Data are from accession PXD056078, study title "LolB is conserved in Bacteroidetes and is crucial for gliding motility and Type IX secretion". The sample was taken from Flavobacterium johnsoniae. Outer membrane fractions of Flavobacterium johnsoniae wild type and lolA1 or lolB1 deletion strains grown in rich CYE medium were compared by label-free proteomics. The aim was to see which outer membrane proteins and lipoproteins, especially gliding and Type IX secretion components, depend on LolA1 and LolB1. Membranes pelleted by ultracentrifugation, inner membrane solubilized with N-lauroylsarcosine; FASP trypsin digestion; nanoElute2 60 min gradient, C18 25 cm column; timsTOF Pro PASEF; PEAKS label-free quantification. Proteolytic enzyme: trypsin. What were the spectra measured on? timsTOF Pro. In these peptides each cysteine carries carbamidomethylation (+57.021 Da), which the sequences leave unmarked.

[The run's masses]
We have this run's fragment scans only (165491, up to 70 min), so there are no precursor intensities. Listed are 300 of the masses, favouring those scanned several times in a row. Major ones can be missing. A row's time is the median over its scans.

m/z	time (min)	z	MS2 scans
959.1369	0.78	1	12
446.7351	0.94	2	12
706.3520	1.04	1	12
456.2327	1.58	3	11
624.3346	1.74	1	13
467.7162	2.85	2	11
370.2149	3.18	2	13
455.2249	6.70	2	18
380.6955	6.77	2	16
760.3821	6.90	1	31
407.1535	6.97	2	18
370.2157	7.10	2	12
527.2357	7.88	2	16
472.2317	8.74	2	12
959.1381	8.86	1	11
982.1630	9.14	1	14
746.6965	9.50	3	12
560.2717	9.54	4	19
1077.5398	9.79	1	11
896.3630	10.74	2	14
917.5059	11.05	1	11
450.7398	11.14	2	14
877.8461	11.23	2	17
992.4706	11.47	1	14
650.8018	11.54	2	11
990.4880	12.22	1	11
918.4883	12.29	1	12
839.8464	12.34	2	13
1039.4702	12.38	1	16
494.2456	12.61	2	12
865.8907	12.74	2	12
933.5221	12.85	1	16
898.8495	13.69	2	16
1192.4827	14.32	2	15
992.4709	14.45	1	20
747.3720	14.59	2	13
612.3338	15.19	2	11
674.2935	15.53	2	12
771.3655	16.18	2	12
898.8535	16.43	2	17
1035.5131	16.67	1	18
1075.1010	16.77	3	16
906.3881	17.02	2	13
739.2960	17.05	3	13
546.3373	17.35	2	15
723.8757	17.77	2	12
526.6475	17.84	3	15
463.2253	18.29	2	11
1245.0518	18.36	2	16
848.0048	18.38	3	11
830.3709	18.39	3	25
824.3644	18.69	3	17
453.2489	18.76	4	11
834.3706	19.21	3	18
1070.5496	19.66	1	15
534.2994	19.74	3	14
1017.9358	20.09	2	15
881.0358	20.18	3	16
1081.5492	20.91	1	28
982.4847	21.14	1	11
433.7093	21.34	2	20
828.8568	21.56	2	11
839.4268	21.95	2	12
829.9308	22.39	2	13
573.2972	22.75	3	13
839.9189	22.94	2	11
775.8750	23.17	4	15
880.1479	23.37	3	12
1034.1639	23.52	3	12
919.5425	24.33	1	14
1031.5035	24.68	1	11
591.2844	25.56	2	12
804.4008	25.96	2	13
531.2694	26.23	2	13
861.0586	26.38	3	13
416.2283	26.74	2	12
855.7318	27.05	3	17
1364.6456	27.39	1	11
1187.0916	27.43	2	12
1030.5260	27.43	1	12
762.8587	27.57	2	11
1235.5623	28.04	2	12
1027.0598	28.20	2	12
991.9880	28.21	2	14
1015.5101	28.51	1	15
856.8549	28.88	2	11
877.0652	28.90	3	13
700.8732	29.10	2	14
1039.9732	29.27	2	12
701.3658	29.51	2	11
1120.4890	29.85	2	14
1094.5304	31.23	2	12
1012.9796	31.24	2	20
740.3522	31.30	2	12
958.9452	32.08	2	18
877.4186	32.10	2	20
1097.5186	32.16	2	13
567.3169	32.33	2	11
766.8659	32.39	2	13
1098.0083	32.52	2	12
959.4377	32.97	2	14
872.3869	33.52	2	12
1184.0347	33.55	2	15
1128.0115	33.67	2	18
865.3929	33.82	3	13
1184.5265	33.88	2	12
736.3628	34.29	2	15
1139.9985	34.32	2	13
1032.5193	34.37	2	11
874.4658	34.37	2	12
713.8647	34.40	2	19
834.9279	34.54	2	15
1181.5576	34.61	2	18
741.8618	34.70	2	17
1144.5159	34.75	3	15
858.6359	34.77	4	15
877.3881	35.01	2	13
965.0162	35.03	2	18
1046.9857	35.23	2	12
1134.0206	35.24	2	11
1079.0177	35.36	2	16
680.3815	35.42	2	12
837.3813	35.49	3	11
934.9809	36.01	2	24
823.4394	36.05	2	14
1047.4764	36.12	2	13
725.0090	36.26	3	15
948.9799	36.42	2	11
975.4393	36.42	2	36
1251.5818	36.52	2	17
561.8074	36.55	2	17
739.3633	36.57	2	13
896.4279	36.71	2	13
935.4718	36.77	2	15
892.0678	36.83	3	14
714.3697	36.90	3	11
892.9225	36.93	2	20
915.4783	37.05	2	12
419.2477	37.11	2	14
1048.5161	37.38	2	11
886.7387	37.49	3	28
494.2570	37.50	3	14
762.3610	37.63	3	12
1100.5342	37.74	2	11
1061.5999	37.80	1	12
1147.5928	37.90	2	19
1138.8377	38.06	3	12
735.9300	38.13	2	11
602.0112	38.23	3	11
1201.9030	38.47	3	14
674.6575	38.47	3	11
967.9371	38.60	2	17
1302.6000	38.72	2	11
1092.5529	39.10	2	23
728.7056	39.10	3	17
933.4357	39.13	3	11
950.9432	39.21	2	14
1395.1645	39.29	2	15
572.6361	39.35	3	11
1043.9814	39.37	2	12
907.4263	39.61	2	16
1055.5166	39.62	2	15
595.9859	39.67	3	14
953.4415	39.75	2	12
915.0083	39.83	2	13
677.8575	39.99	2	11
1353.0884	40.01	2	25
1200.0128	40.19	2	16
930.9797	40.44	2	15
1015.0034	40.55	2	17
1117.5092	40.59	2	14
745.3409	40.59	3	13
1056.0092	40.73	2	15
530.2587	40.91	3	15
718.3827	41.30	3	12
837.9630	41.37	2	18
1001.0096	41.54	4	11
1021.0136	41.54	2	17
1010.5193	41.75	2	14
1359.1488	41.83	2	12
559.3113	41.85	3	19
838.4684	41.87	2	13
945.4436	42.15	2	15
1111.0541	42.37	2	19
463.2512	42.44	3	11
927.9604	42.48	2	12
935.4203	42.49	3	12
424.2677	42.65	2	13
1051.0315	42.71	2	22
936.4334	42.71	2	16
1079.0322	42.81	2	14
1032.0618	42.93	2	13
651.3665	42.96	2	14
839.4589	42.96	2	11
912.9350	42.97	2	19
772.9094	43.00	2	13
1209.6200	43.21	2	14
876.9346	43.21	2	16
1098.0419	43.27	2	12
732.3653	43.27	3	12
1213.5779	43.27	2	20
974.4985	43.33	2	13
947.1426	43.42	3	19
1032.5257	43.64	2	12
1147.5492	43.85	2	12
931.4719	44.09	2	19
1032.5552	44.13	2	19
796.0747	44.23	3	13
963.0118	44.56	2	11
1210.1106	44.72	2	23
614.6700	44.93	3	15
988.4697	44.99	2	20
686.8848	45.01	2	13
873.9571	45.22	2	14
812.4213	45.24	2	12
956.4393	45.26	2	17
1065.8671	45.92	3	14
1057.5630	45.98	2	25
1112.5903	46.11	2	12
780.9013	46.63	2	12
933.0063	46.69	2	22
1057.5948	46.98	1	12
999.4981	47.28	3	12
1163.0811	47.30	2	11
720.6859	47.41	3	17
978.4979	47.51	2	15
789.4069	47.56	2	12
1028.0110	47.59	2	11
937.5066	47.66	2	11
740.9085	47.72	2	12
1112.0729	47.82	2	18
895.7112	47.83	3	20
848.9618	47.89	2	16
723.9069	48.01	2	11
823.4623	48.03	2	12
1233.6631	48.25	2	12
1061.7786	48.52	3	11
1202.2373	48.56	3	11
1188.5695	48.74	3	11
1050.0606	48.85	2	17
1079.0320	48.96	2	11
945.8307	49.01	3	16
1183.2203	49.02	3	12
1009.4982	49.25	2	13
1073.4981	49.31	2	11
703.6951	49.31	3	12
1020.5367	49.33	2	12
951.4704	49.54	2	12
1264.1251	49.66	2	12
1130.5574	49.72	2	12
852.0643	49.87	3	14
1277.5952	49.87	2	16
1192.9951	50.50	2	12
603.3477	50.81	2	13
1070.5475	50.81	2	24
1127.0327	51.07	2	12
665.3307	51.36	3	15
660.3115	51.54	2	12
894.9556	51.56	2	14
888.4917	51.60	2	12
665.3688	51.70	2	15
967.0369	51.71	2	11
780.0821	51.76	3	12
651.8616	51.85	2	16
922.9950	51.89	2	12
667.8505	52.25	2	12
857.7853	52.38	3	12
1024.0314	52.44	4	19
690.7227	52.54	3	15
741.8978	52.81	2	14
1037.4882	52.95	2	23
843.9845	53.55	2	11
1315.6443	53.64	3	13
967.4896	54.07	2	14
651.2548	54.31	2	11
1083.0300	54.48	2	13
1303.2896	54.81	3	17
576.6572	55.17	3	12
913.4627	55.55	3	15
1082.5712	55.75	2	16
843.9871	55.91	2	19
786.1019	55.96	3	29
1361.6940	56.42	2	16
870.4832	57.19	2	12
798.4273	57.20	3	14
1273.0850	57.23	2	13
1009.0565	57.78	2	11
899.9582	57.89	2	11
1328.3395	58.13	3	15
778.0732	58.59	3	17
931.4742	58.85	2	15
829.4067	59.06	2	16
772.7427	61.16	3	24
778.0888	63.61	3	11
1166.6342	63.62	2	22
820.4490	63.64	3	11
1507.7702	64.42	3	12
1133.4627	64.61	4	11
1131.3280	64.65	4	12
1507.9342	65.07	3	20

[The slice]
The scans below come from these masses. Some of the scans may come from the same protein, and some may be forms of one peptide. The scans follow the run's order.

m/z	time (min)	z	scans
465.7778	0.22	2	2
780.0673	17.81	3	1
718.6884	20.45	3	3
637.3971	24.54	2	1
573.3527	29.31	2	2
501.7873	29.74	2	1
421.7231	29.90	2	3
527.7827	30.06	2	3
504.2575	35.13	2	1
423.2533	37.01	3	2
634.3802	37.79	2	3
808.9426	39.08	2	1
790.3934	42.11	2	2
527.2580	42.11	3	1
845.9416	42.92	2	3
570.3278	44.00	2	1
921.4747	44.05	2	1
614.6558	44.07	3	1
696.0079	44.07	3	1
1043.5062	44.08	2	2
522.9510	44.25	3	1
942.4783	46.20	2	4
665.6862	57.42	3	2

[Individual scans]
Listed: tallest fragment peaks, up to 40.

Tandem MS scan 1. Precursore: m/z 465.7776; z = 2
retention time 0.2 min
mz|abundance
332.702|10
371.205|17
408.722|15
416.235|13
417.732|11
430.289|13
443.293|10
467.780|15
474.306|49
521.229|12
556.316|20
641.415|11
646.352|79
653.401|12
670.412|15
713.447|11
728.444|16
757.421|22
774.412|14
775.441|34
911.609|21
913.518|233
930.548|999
Assignment: RKGDVISR (prob. 90%)
From: ABC transporter related (Fjoh_0115, A5FNR8)
Peak assignments:
y4	474.306
b5	556.316
y6	646.352
y7-NH3	757.421
precursor	930.548

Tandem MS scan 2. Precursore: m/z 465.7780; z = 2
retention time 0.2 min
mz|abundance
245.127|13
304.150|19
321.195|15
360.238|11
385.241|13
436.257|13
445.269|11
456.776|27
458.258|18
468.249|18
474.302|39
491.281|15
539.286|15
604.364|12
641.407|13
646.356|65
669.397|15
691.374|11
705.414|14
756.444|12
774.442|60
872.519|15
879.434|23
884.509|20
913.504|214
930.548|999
Assignment: RKGDVISR (prob. 90%)
From: ABC transporter related (Fjoh_0115, A5FNR8)
Peak assignments:
y2-NH3	245.127
precursor-H2O++	456.776
y4	474.302
b5-NH3	539.286
a6	641.407
y6	646.356
b6	669.397
b7	756.444
y7	774.442
precursor	930.548

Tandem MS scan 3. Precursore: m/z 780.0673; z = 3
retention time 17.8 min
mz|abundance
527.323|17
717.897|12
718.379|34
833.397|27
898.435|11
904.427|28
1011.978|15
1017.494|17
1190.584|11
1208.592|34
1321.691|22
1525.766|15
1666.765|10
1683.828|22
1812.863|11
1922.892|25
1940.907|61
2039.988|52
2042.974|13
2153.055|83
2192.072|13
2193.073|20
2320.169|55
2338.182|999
Assignment: GKIVEQGTHEELIAHNGTYNK (prob. 99%)
From: ABC transporter related (Fjoh_0115, A5FNR8)
Peak assignments:
b5	527.323
b13++	717.897
y7	833.397
y8	904.427
y18-NH3++	1011.978
y9	1017.494
b11-H2O	1190.584
b11	1208.592
b12	1321.691
y13	1525.766
y15-NH3	1666.765
y15	1683.828
y17-H2O	1922.892
y17	1940.907
y18	2039.988
y19	2153.055
b20	2192.072
b20 isotope	2193.073
precursor	2338.182

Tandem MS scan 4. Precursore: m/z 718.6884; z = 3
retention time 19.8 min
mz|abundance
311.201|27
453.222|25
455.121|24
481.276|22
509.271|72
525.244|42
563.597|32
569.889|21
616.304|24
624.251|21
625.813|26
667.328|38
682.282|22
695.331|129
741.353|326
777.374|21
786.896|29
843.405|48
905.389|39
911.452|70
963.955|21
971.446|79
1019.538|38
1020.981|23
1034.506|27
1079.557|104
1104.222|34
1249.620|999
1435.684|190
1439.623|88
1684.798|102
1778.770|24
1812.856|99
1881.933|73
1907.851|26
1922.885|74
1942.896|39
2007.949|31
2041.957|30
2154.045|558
Assignment: IVEQGTHEELIAHN[+0.9840]GTYNK (prob. 35%)
From: ABC transporter related (Fjoh_0115, A5FNR8), if the peptide is right
Peak assignments:
b5-H2O	509.271
y12++	695.331
b14++	786.896
y17++	971.446
y18++	1020.981
b11	1249.620
y15	1684.798
y16	1812.856
b18	2007.949
precursor	2154.045

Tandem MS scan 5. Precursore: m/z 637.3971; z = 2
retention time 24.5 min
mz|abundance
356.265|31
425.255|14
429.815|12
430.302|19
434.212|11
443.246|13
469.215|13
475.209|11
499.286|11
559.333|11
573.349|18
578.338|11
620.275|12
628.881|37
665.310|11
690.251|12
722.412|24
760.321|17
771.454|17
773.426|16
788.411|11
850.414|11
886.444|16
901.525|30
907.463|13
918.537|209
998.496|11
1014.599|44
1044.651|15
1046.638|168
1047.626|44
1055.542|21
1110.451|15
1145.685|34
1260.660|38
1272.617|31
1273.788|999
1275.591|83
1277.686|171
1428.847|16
Assignment: KVKPVYEGILK (prob. 99%)
From: ABC transporter related (Fjoh_0115, A5FNR8)
Peak assignments:
b3	356.265
y4	430.302
b9-NH3++	499.286
y10++	573.349
precursor-NH3++	628.881
y6	722.412
b8	901.525
y8	918.537
b9	1014.599
y9	1046.638
y10	1145.685
precursor	1273.788

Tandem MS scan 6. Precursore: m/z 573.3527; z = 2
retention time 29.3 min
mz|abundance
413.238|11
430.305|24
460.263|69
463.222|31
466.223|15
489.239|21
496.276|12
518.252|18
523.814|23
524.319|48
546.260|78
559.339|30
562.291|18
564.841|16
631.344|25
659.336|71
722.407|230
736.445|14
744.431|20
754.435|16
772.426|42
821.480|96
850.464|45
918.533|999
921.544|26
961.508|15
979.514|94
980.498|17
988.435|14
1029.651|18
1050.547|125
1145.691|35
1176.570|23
Relative to scan 5, the neutral mass is about 128.09 Da lighter. The peaks in common include that scan's y4, y6 and y8.
Assignment: VKPVYEGILK (prob. 99%)
From: ABC transporter related (Fjoh_0115, A5FNR8)
Peak assignments:
internal-EGIL	413.238
y4	430.305
internal-YEGI	463.222
y9++	523.814
internal-PVYEG	546.260
y5	559.339
precursor-NH3++	564.841
internal-PVYEGI	659.336
y6	722.407
y7	821.480
y8	918.533
precursor	1145.691

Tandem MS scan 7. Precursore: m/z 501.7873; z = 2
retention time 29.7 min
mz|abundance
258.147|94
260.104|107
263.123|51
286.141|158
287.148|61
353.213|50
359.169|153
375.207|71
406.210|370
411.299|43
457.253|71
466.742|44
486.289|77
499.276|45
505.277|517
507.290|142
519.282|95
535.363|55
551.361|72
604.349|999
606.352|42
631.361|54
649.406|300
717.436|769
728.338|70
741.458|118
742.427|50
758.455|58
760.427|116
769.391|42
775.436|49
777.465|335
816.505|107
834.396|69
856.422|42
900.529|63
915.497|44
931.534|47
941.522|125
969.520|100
Assignment: ADVIVVMQK (prob. 99%)
From: ABC transporter related (Fjoh_0115, A5FNR8)
Peak assignments:
a3	258.147
b3	286.141
y3	406.210
internal-VIVV	411.299
y4	505.277
y5	604.349
y6	717.436
y7	816.505
y8	931.534

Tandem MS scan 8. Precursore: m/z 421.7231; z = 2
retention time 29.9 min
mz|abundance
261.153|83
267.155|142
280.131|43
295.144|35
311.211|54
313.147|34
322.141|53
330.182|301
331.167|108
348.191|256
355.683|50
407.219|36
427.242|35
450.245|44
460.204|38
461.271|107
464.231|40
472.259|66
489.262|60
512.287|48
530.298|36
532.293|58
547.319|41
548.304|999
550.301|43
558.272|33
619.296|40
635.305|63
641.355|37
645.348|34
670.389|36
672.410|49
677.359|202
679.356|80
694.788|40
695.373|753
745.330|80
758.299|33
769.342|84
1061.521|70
Assignment: FFSLSNK (prob. 99%)
From: ABC transporter related (Fjoh_0115, A5FNR8)
Peak assignments:
y2	261.153
b2	295.144
y3	348.191
y4	461.271
y5-H2O	530.298
y5	548.304
y6-H2O	677.359
y6	695.373

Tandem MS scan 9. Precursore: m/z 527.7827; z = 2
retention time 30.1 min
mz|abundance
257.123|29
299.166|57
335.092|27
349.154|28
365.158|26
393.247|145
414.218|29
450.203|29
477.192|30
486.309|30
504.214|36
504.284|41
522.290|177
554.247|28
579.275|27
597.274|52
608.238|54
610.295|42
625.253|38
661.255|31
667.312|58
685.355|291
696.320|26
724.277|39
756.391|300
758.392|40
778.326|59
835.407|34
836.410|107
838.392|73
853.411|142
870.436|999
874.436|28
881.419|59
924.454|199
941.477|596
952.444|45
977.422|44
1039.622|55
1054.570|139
Assignment: IANAYEFVK (prob. 99%)
From: ABC transporter related (Fjoh_0115, A5FNR8)
Peak assignments:
internal-ANA	257.123
b3	299.166
y3	393.247
y4-H2O	504.284
y4	522.290
y5	685.355
y6	756.391
y7-NH3	853.411
y7	870.436
y8-NH3	924.454
y8	941.477

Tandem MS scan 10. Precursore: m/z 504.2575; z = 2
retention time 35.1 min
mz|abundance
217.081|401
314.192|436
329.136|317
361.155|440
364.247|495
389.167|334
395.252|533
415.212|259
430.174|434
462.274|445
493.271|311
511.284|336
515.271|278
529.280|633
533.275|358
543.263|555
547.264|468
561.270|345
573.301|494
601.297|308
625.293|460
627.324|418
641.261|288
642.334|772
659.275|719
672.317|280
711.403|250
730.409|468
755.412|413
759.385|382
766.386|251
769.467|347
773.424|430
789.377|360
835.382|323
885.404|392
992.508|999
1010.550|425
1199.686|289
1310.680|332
Assignment: LVTMQSLES (prob. 90%)
From: ABC transporter related (Fjoh_0115, A5FNR8)
Peak assignments:
y2-H2O	217.081
b5	573.301
b6-H2O	642.334
b7-H2O	755.412
b7	773.424

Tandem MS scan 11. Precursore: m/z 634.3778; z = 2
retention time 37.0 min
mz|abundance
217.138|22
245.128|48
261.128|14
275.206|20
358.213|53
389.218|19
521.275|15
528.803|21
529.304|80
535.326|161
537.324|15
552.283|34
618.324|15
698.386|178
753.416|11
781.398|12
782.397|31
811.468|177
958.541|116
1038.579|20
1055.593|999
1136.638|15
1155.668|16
Assignment: IVPFIYPYKK (prob. 99%)
From: ABC transporter related (Fjoh_0115, A5FNR8)
Peak assignments:
internal-PF	245.128
y2	275.206
internal-PFI	358.213
internal-PYK	389.218
internal-PFIY	521.275
y4	535.326
internal-YPYK	552.283
internal-PFIYP	618.324
y5	698.386
y6	811.468
y7	958.541
y8-NH3	1038.579
y8	1055.593

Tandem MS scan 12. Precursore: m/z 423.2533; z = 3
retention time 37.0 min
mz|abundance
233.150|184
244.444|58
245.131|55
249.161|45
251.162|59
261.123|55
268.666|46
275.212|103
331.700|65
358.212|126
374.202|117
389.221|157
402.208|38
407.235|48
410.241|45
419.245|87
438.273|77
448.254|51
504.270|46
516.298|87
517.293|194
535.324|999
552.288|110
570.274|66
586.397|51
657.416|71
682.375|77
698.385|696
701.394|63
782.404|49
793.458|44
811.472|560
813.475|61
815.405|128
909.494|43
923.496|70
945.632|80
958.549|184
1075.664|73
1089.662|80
The same neutral mass as scan 11, at another charge and at about the same time. The peaks in common include scan 11's y2, y4, y5, y6 and y7.
Assignment: IVPFIYPYKK (prob. 99%)
From: ABC transporter related (Fjoh_0115, A5FNR8)
Peak assignments:
internal-PF	245.131
internal-YP	261.123
y2	275.212
internal-PFI	358.212
internal-PYK	389.221
y3	438.273
y4	535.324
y5	698.385
y6	811.472
y7	958.549

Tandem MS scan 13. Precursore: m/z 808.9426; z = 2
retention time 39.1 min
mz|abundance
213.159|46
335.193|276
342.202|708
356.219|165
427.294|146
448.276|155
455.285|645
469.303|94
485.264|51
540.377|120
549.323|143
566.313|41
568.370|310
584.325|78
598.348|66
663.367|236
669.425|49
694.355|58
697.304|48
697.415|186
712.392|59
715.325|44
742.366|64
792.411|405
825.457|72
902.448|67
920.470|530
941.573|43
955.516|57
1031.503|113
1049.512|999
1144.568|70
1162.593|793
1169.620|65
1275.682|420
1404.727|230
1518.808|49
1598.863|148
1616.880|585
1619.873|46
Assignment: VLEILEQENTITSK (prob. 99%)
From: ABC transporter related (Fjoh_0115, A5FNR8)
Peak assignments:
b2	213.159
y3	335.193
b3	342.202
internal-LEI	356.219
a4	427.294
y4	448.276
b4	455.285
internal-LEIL	469.303
internal-EILE	485.264
a5	540.377
y5	549.323
b5	568.370
y6	663.367
y12-NH3++	694.355
b6	697.415
y7	792.411
y8-H2O	902.448
y8	920.470
y9-H2O	1031.503
y9	1049.512
y10	1162.593
b10	1169.620
y11	1275.682
y12	1404.727
precursor	1616.880

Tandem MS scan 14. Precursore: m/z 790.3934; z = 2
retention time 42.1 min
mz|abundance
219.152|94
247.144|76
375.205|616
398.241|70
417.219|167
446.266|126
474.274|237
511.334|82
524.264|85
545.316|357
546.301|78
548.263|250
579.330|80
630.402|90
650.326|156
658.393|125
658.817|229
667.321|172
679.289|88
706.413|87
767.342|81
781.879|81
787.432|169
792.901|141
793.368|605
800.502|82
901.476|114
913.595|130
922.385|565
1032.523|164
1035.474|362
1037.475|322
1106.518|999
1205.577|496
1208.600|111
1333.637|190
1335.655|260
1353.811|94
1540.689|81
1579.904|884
Assignment: FVQVALENMMQNR (prob. 99%)
From: ABC transporter related (Fjoh_0115, A5FNR8)
Peak assignments:
a2	219.152
b2	247.144
b3	375.205
internal-VQVA	398.241
y3	417.219
b4	474.274
b5	545.316
y4	548.263
a6	630.402
b6	658.393
y11-NH3++	658.817
y11++	667.321
y5	679.289
precursor-NH3++	781.879
b7	787.432
b8	901.476
y7	922.385
b9	1032.523
y8	1035.474
y9	1106.518
y10	1205.577
y11	1333.637

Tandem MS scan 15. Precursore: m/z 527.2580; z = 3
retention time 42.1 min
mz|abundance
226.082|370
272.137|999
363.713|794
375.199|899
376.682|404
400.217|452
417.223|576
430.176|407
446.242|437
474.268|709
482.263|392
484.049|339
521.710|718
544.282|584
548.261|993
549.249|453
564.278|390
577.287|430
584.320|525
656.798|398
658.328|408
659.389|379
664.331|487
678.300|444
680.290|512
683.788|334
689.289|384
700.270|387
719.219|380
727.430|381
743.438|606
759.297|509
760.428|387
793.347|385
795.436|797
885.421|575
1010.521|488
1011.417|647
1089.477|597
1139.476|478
Same neutral mass as scan 14, at another charge and at about the same time. The peaks in common include scan 14's b3, b4, y3 and y4.
Assignment: FVQVALENMMQNR (prob. 90%)
From: ABC transporter related (Fjoh_0115, A5FNR8)
Peak assignments:
y2-NH3	272.137
b3	375.199
y3	417.223
b4	474.268
y4	548.261
y11-H2O++	658.328
y6	793.347
y9-NH3	1089.477

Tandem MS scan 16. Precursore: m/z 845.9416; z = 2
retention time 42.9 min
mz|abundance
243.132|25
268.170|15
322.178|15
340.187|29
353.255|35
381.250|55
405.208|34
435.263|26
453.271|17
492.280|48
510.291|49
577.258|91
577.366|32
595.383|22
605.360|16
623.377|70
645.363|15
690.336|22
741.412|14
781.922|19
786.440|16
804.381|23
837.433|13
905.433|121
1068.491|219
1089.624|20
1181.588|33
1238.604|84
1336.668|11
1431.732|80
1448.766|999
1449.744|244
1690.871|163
Assignment: ELPLGIYTNIGDSGNK (prob. 99%)
From: ABC transporter related (Fjoh_0115, A5FNR8)
Peak assignments:
b2	243.132
b3-H2O	322.178
b3	340.187
internal-LPLG	381.250
y4	405.208
b4-H2O	435.263
b4	453.271
b5-H2O	492.280
b5	510.291
y6	577.258
a6	595.383
b6-H2O	605.360
b6	623.377
internal-PLGIYT	645.363
y7	690.336
b7	786.440
y8	804.381
precursor-NH3++	837.433
y9	905.433
y10	1068.491
y11	1181.588
y12	1238.604
y14-NH3	1431.732
precursor	1690.871

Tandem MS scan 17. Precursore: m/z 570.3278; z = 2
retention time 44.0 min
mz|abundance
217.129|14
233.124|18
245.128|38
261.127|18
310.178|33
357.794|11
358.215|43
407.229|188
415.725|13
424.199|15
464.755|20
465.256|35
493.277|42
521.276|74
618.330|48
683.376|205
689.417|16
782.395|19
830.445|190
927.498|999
Relative to scan 12, the neutral mass is about 128.10 Da lighter. Moved by the same mass: scan 12's y3 to 310.178 (y2 here), y4 to 407.229 (y3 here), y6 to 683.376 (y5 here), y7 to 830.445 (y6 here).
Assignment: IVPFIYPYK (prob. 99%)
From: ABC transporter related (Fjoh_0115, A5FNR8)
Peak assignments:
internal-PF	245.128
y2	310.178
internal-PFI	358.215
y3	407.229
y6++	415.725
internal-PFIY	521.276
internal-PFIYP	618.330
y5	683.376
y6	830.445
y7	927.498

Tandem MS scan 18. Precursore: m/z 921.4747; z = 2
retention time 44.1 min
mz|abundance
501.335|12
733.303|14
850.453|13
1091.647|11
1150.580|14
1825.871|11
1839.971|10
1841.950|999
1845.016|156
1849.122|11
Assignment: YEEETVLKDFSLQIK (prob. 60%)
From: ABC transporter related (Fjoh_0115, A5FNR8), if the peptide is right
Peak assignments:
y4	501.335
b6-H2O	733.303
y7	850.453
y9	1091.647
precursor	1841.950

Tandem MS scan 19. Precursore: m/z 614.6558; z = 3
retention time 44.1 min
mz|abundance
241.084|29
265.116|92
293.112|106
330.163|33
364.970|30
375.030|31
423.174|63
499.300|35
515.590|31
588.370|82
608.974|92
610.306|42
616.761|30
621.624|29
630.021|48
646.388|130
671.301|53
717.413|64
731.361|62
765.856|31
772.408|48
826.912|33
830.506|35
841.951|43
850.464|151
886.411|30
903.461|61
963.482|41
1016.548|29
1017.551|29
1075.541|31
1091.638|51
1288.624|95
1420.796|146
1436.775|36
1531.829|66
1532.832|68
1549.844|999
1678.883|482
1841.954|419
Assignment: YEEETVLKDFSLQIK (prob. 99%)
From: ABC transporter related (Fjoh_0115, A5FNR8)
Peak assignments:
a2	265.116
b2	293.112
internal-ETV	330.163
y5	588.370
precursor-NH3+++	608.974
y11++	646.388
y7	850.464
y9	1091.638
y12	1420.796
y13-H2O	1531.829
y13-NH3	1532.832
y13	1549.844
y14	1678.883
precursor	1841.954

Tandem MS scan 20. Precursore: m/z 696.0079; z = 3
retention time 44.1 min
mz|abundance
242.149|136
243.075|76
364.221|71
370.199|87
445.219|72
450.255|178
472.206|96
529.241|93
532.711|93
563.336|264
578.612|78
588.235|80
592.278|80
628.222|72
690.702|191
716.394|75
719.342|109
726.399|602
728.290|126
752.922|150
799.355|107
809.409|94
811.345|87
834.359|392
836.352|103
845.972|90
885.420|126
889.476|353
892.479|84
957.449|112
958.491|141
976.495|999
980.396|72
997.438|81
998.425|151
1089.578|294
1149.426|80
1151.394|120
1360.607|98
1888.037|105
Assignment: LQQYGEDYLSYYITTTK (prob. 99%)
From: ABC transporter related (Fjoh_0115, A5FNR8)
Peak assignments:
b2	242.149
y4	450.255
y5	563.336
b6	719.342
y6	726.399
b7	834.359
y7	889.476
y8-H2O	958.491
y8	976.495
b8-NH3	980.396
y9	1089.578
b11	1360.607

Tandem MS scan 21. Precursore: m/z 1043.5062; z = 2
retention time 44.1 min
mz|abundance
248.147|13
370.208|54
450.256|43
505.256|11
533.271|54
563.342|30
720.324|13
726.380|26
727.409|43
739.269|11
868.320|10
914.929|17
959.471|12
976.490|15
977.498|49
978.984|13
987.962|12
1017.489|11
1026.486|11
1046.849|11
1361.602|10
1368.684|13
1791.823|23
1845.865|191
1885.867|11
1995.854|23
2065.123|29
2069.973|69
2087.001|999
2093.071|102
The same neutral mass as scan 20, at another charge and at about the same time. Shared peaks include scan 20's y4, y5 and y8.
Assignment: LQQYGEDYLSYYITTTK (prob. 90%)
From: ABC transporter related (Fjoh_0115, A5FNR8)
Peak assignments:
b3	370.208
y4	450.256
b4	533.271
y5	563.342
y8-NH3	959.471
y8	976.490

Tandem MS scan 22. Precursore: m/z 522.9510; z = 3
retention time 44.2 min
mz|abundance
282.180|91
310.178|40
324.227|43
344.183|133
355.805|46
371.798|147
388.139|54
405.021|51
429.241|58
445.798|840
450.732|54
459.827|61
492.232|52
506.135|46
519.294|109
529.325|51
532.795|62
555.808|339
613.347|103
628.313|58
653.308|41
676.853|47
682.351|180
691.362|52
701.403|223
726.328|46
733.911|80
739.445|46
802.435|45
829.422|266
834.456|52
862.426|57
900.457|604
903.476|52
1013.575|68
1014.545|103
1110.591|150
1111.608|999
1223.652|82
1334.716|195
Assignment: TLELPLAFYSEKR (prob. 90%)
From: ABC transporter related (Fjoh_0115, A5FNR8)
Peak assignments:
internal-PLA	282.180
internal-LPL	324.227
b3	344.183
y7++	450.732
y4	519.294
y9++	555.808
y11++	676.853
y5	682.351
y6	829.422
y7	900.457
y9	1110.591
y11-H2O	1334.716

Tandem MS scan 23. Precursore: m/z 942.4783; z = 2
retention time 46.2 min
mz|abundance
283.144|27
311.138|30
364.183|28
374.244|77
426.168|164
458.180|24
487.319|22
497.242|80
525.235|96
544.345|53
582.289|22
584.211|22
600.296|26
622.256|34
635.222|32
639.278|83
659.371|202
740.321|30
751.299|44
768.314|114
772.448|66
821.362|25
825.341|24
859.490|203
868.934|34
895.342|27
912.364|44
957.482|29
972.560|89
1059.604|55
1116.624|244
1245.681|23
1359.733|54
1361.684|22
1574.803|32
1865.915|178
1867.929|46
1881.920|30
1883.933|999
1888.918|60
Assignment: FYDVNEGSISIDGINIK (prob. 99%)
From: ABC transporter related (Fjoh_0115, A5FNR8)
Peak assignments:
a2	283.144
b2	311.138
y3	374.244
b3	426.168
y4	487.319
a4	497.242
b4	525.235
y5	544.345
b5-NH3	622.256
b5	639.278
y6	659.371
a6	740.321
b6-NH3	751.299
b6	768.314
y7	772.448
b7	825.341
y8	859.490
y16++	868.934
b8-NH3	895.342
b8	912.364
y9	972.560
y10	1059.604
y11	1116.624
y12	1245.681
y13	1359.733
precursor	1883.933

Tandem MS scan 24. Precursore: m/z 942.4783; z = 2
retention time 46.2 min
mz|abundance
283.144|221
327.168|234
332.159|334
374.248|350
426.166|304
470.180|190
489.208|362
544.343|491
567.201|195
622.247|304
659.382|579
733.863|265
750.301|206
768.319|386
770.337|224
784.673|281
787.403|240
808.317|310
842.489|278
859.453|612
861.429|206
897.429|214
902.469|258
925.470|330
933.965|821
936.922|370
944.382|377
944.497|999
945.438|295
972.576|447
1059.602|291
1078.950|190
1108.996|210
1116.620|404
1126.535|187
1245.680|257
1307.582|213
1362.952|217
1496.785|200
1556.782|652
The same precursor as scan 23 and at about the same time. Shared peaks include that scan's b3, b6, y5, y6, y9, y10, y11 and y12.
Assignment: FYDVNEGSISIDGINIK (prob. 99%)
From: ABC transporter related (Fjoh_0115, A5FNR8)
Peak assignments:
a2	283.144
b3	426.166
y5	544.343
b5-NH3	622.247
y6	659.382
b6-H2O	750.301
b6	768.319
y15++	787.403
b7-NH3	808.317
precursor-NH3++	933.965
y9	972.576
y10	1059.602
y11	1116.620
y12	1245.680
y15-NH3	1556.782

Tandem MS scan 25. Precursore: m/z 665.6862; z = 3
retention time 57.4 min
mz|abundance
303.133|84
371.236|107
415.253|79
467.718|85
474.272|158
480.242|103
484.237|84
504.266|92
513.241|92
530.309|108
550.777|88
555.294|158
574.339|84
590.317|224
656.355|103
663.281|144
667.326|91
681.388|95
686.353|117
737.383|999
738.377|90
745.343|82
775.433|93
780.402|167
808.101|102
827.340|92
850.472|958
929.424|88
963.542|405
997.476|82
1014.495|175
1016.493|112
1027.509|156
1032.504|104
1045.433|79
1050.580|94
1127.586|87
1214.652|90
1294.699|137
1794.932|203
Assignment: SLMGLVTQDSILFNDTIK (prob. 90%)
From: ABC transporter related (Fjoh_0115, A5FNR8)
Peak assignments:
y5	590.317
y6	737.383
y13-H2O++	738.377
y7	850.472
y8	963.542
b10-H2O	1014.495
b10	1032.504
y9	1050.580
b11-H2O	1127.586
y16	1794.932

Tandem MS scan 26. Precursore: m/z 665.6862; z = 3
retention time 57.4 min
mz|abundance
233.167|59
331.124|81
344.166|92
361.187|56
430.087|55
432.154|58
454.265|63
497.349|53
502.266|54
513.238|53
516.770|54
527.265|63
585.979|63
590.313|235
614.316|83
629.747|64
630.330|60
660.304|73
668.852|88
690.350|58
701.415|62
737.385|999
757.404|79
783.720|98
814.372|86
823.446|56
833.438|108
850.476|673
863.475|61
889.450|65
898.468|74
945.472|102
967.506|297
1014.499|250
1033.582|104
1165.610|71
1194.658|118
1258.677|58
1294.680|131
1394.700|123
The same precursor as scan 25 and at about the same time. Recurring here: that scan's y5, y6 and y7.
Assignment: SLMGLVTQDSILFNDTIK (prob. 90%)
From: ABC transporter related (Fjoh_0115, A5FNR8)
Peak assignments:
internal-QDS	331.124
b5	502.266
y5	590.313
y6	737.385
y15-H2O++	823.446
y7-NH3	833.438
y7	850.476
y16-NH3++	889.450
b9	945.472
b10-H2O	1014.499
y10	1165.610
b12	1258.677
y12	1394.700

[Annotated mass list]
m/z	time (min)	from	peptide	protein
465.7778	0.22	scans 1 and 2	RKGDVISR	ABC transporter related (A5FNR8)
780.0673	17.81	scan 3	GKIVEQGTHEELIAHNGTYNK	ABC transporter related (A5FNR8)
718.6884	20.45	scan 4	IVEQGTHEELIAHN[+0.9840]GTYNK (only a guess)	ABC transporter related (A5FNR8), if the peptide is right
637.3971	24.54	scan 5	KVKPVYEGILK	ABC transporter related (A5FNR8)
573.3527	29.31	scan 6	VKPVYEGILK	ABC transporter related (A5FNR8)
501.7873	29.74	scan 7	ADVIVVMQK	ABC transporter related (A5FNR8)
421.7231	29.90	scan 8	FFSLSNK	ABC transporter related (A5FNR8)
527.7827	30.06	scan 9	IANAYEFVK	ABC transporter related (A5FNR8)
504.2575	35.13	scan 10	LVTMQSLES	ABC transporter related (A5FNR8)
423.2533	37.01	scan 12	IVPFIYPYKK	ABC transporter related (A5FNR8)
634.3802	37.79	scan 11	IVPFIYPYKK	ABC transporter related (A5FNR8)
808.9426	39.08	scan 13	VLEILEQENTITSK	ABC transporter related (A5FNR8)
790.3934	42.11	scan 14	FVQVALENMMQNR	ABC transporter related (A5FNR8)
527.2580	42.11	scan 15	FVQVALENMMQNR	ABC transporter related (A5FNR8)
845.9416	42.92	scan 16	ELPLGIYTNIGDSGNK	ABC transporter related (A5FNR8)
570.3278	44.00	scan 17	IVPFIYPYK	ABC transporter related (A5FNR8)
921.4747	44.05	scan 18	YEEETVLKDFSLQIK (uncertain)	ABC transporter related (A5FNR8), if the peptide is right
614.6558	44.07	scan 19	YEEETVLKDFSLQIK	ABC transporter related (A5FNR8)
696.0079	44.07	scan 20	LQQYGEDYLSYYITTTK	ABC transporter related (A5FNR8)
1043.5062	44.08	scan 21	LQQYGEDYLSYYITTTK	ABC transporter related (A5FNR8)
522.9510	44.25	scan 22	TLELPLAFYSEKR	ABC transporter related (A5FNR8)
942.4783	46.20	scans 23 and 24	FYDVNEGSISIDGINIK	ABC transporter related (A5FNR8)
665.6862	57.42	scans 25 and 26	SLMGLVTQDSILFNDTIK	ABC transporter related (A5FNR8)

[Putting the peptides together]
- Scans 1, 2, 3, 5, 6, 7, 8, 9, 10, 11, 12, 13, 14, 15, 16, 17, 19, 20, 21, 22, 23, 24, 25 and 26: 18 peptides of ABC transporter related (Fjoh_0115, A5FNR8). These scans cover residues 7-16, 54-81, 134-153, 263-269, 345-358, 380-394, 419-435, 444-461, 482-506, 544-556 and 571-609 of its 609 residues. Scans 4 and 18 may belong here too.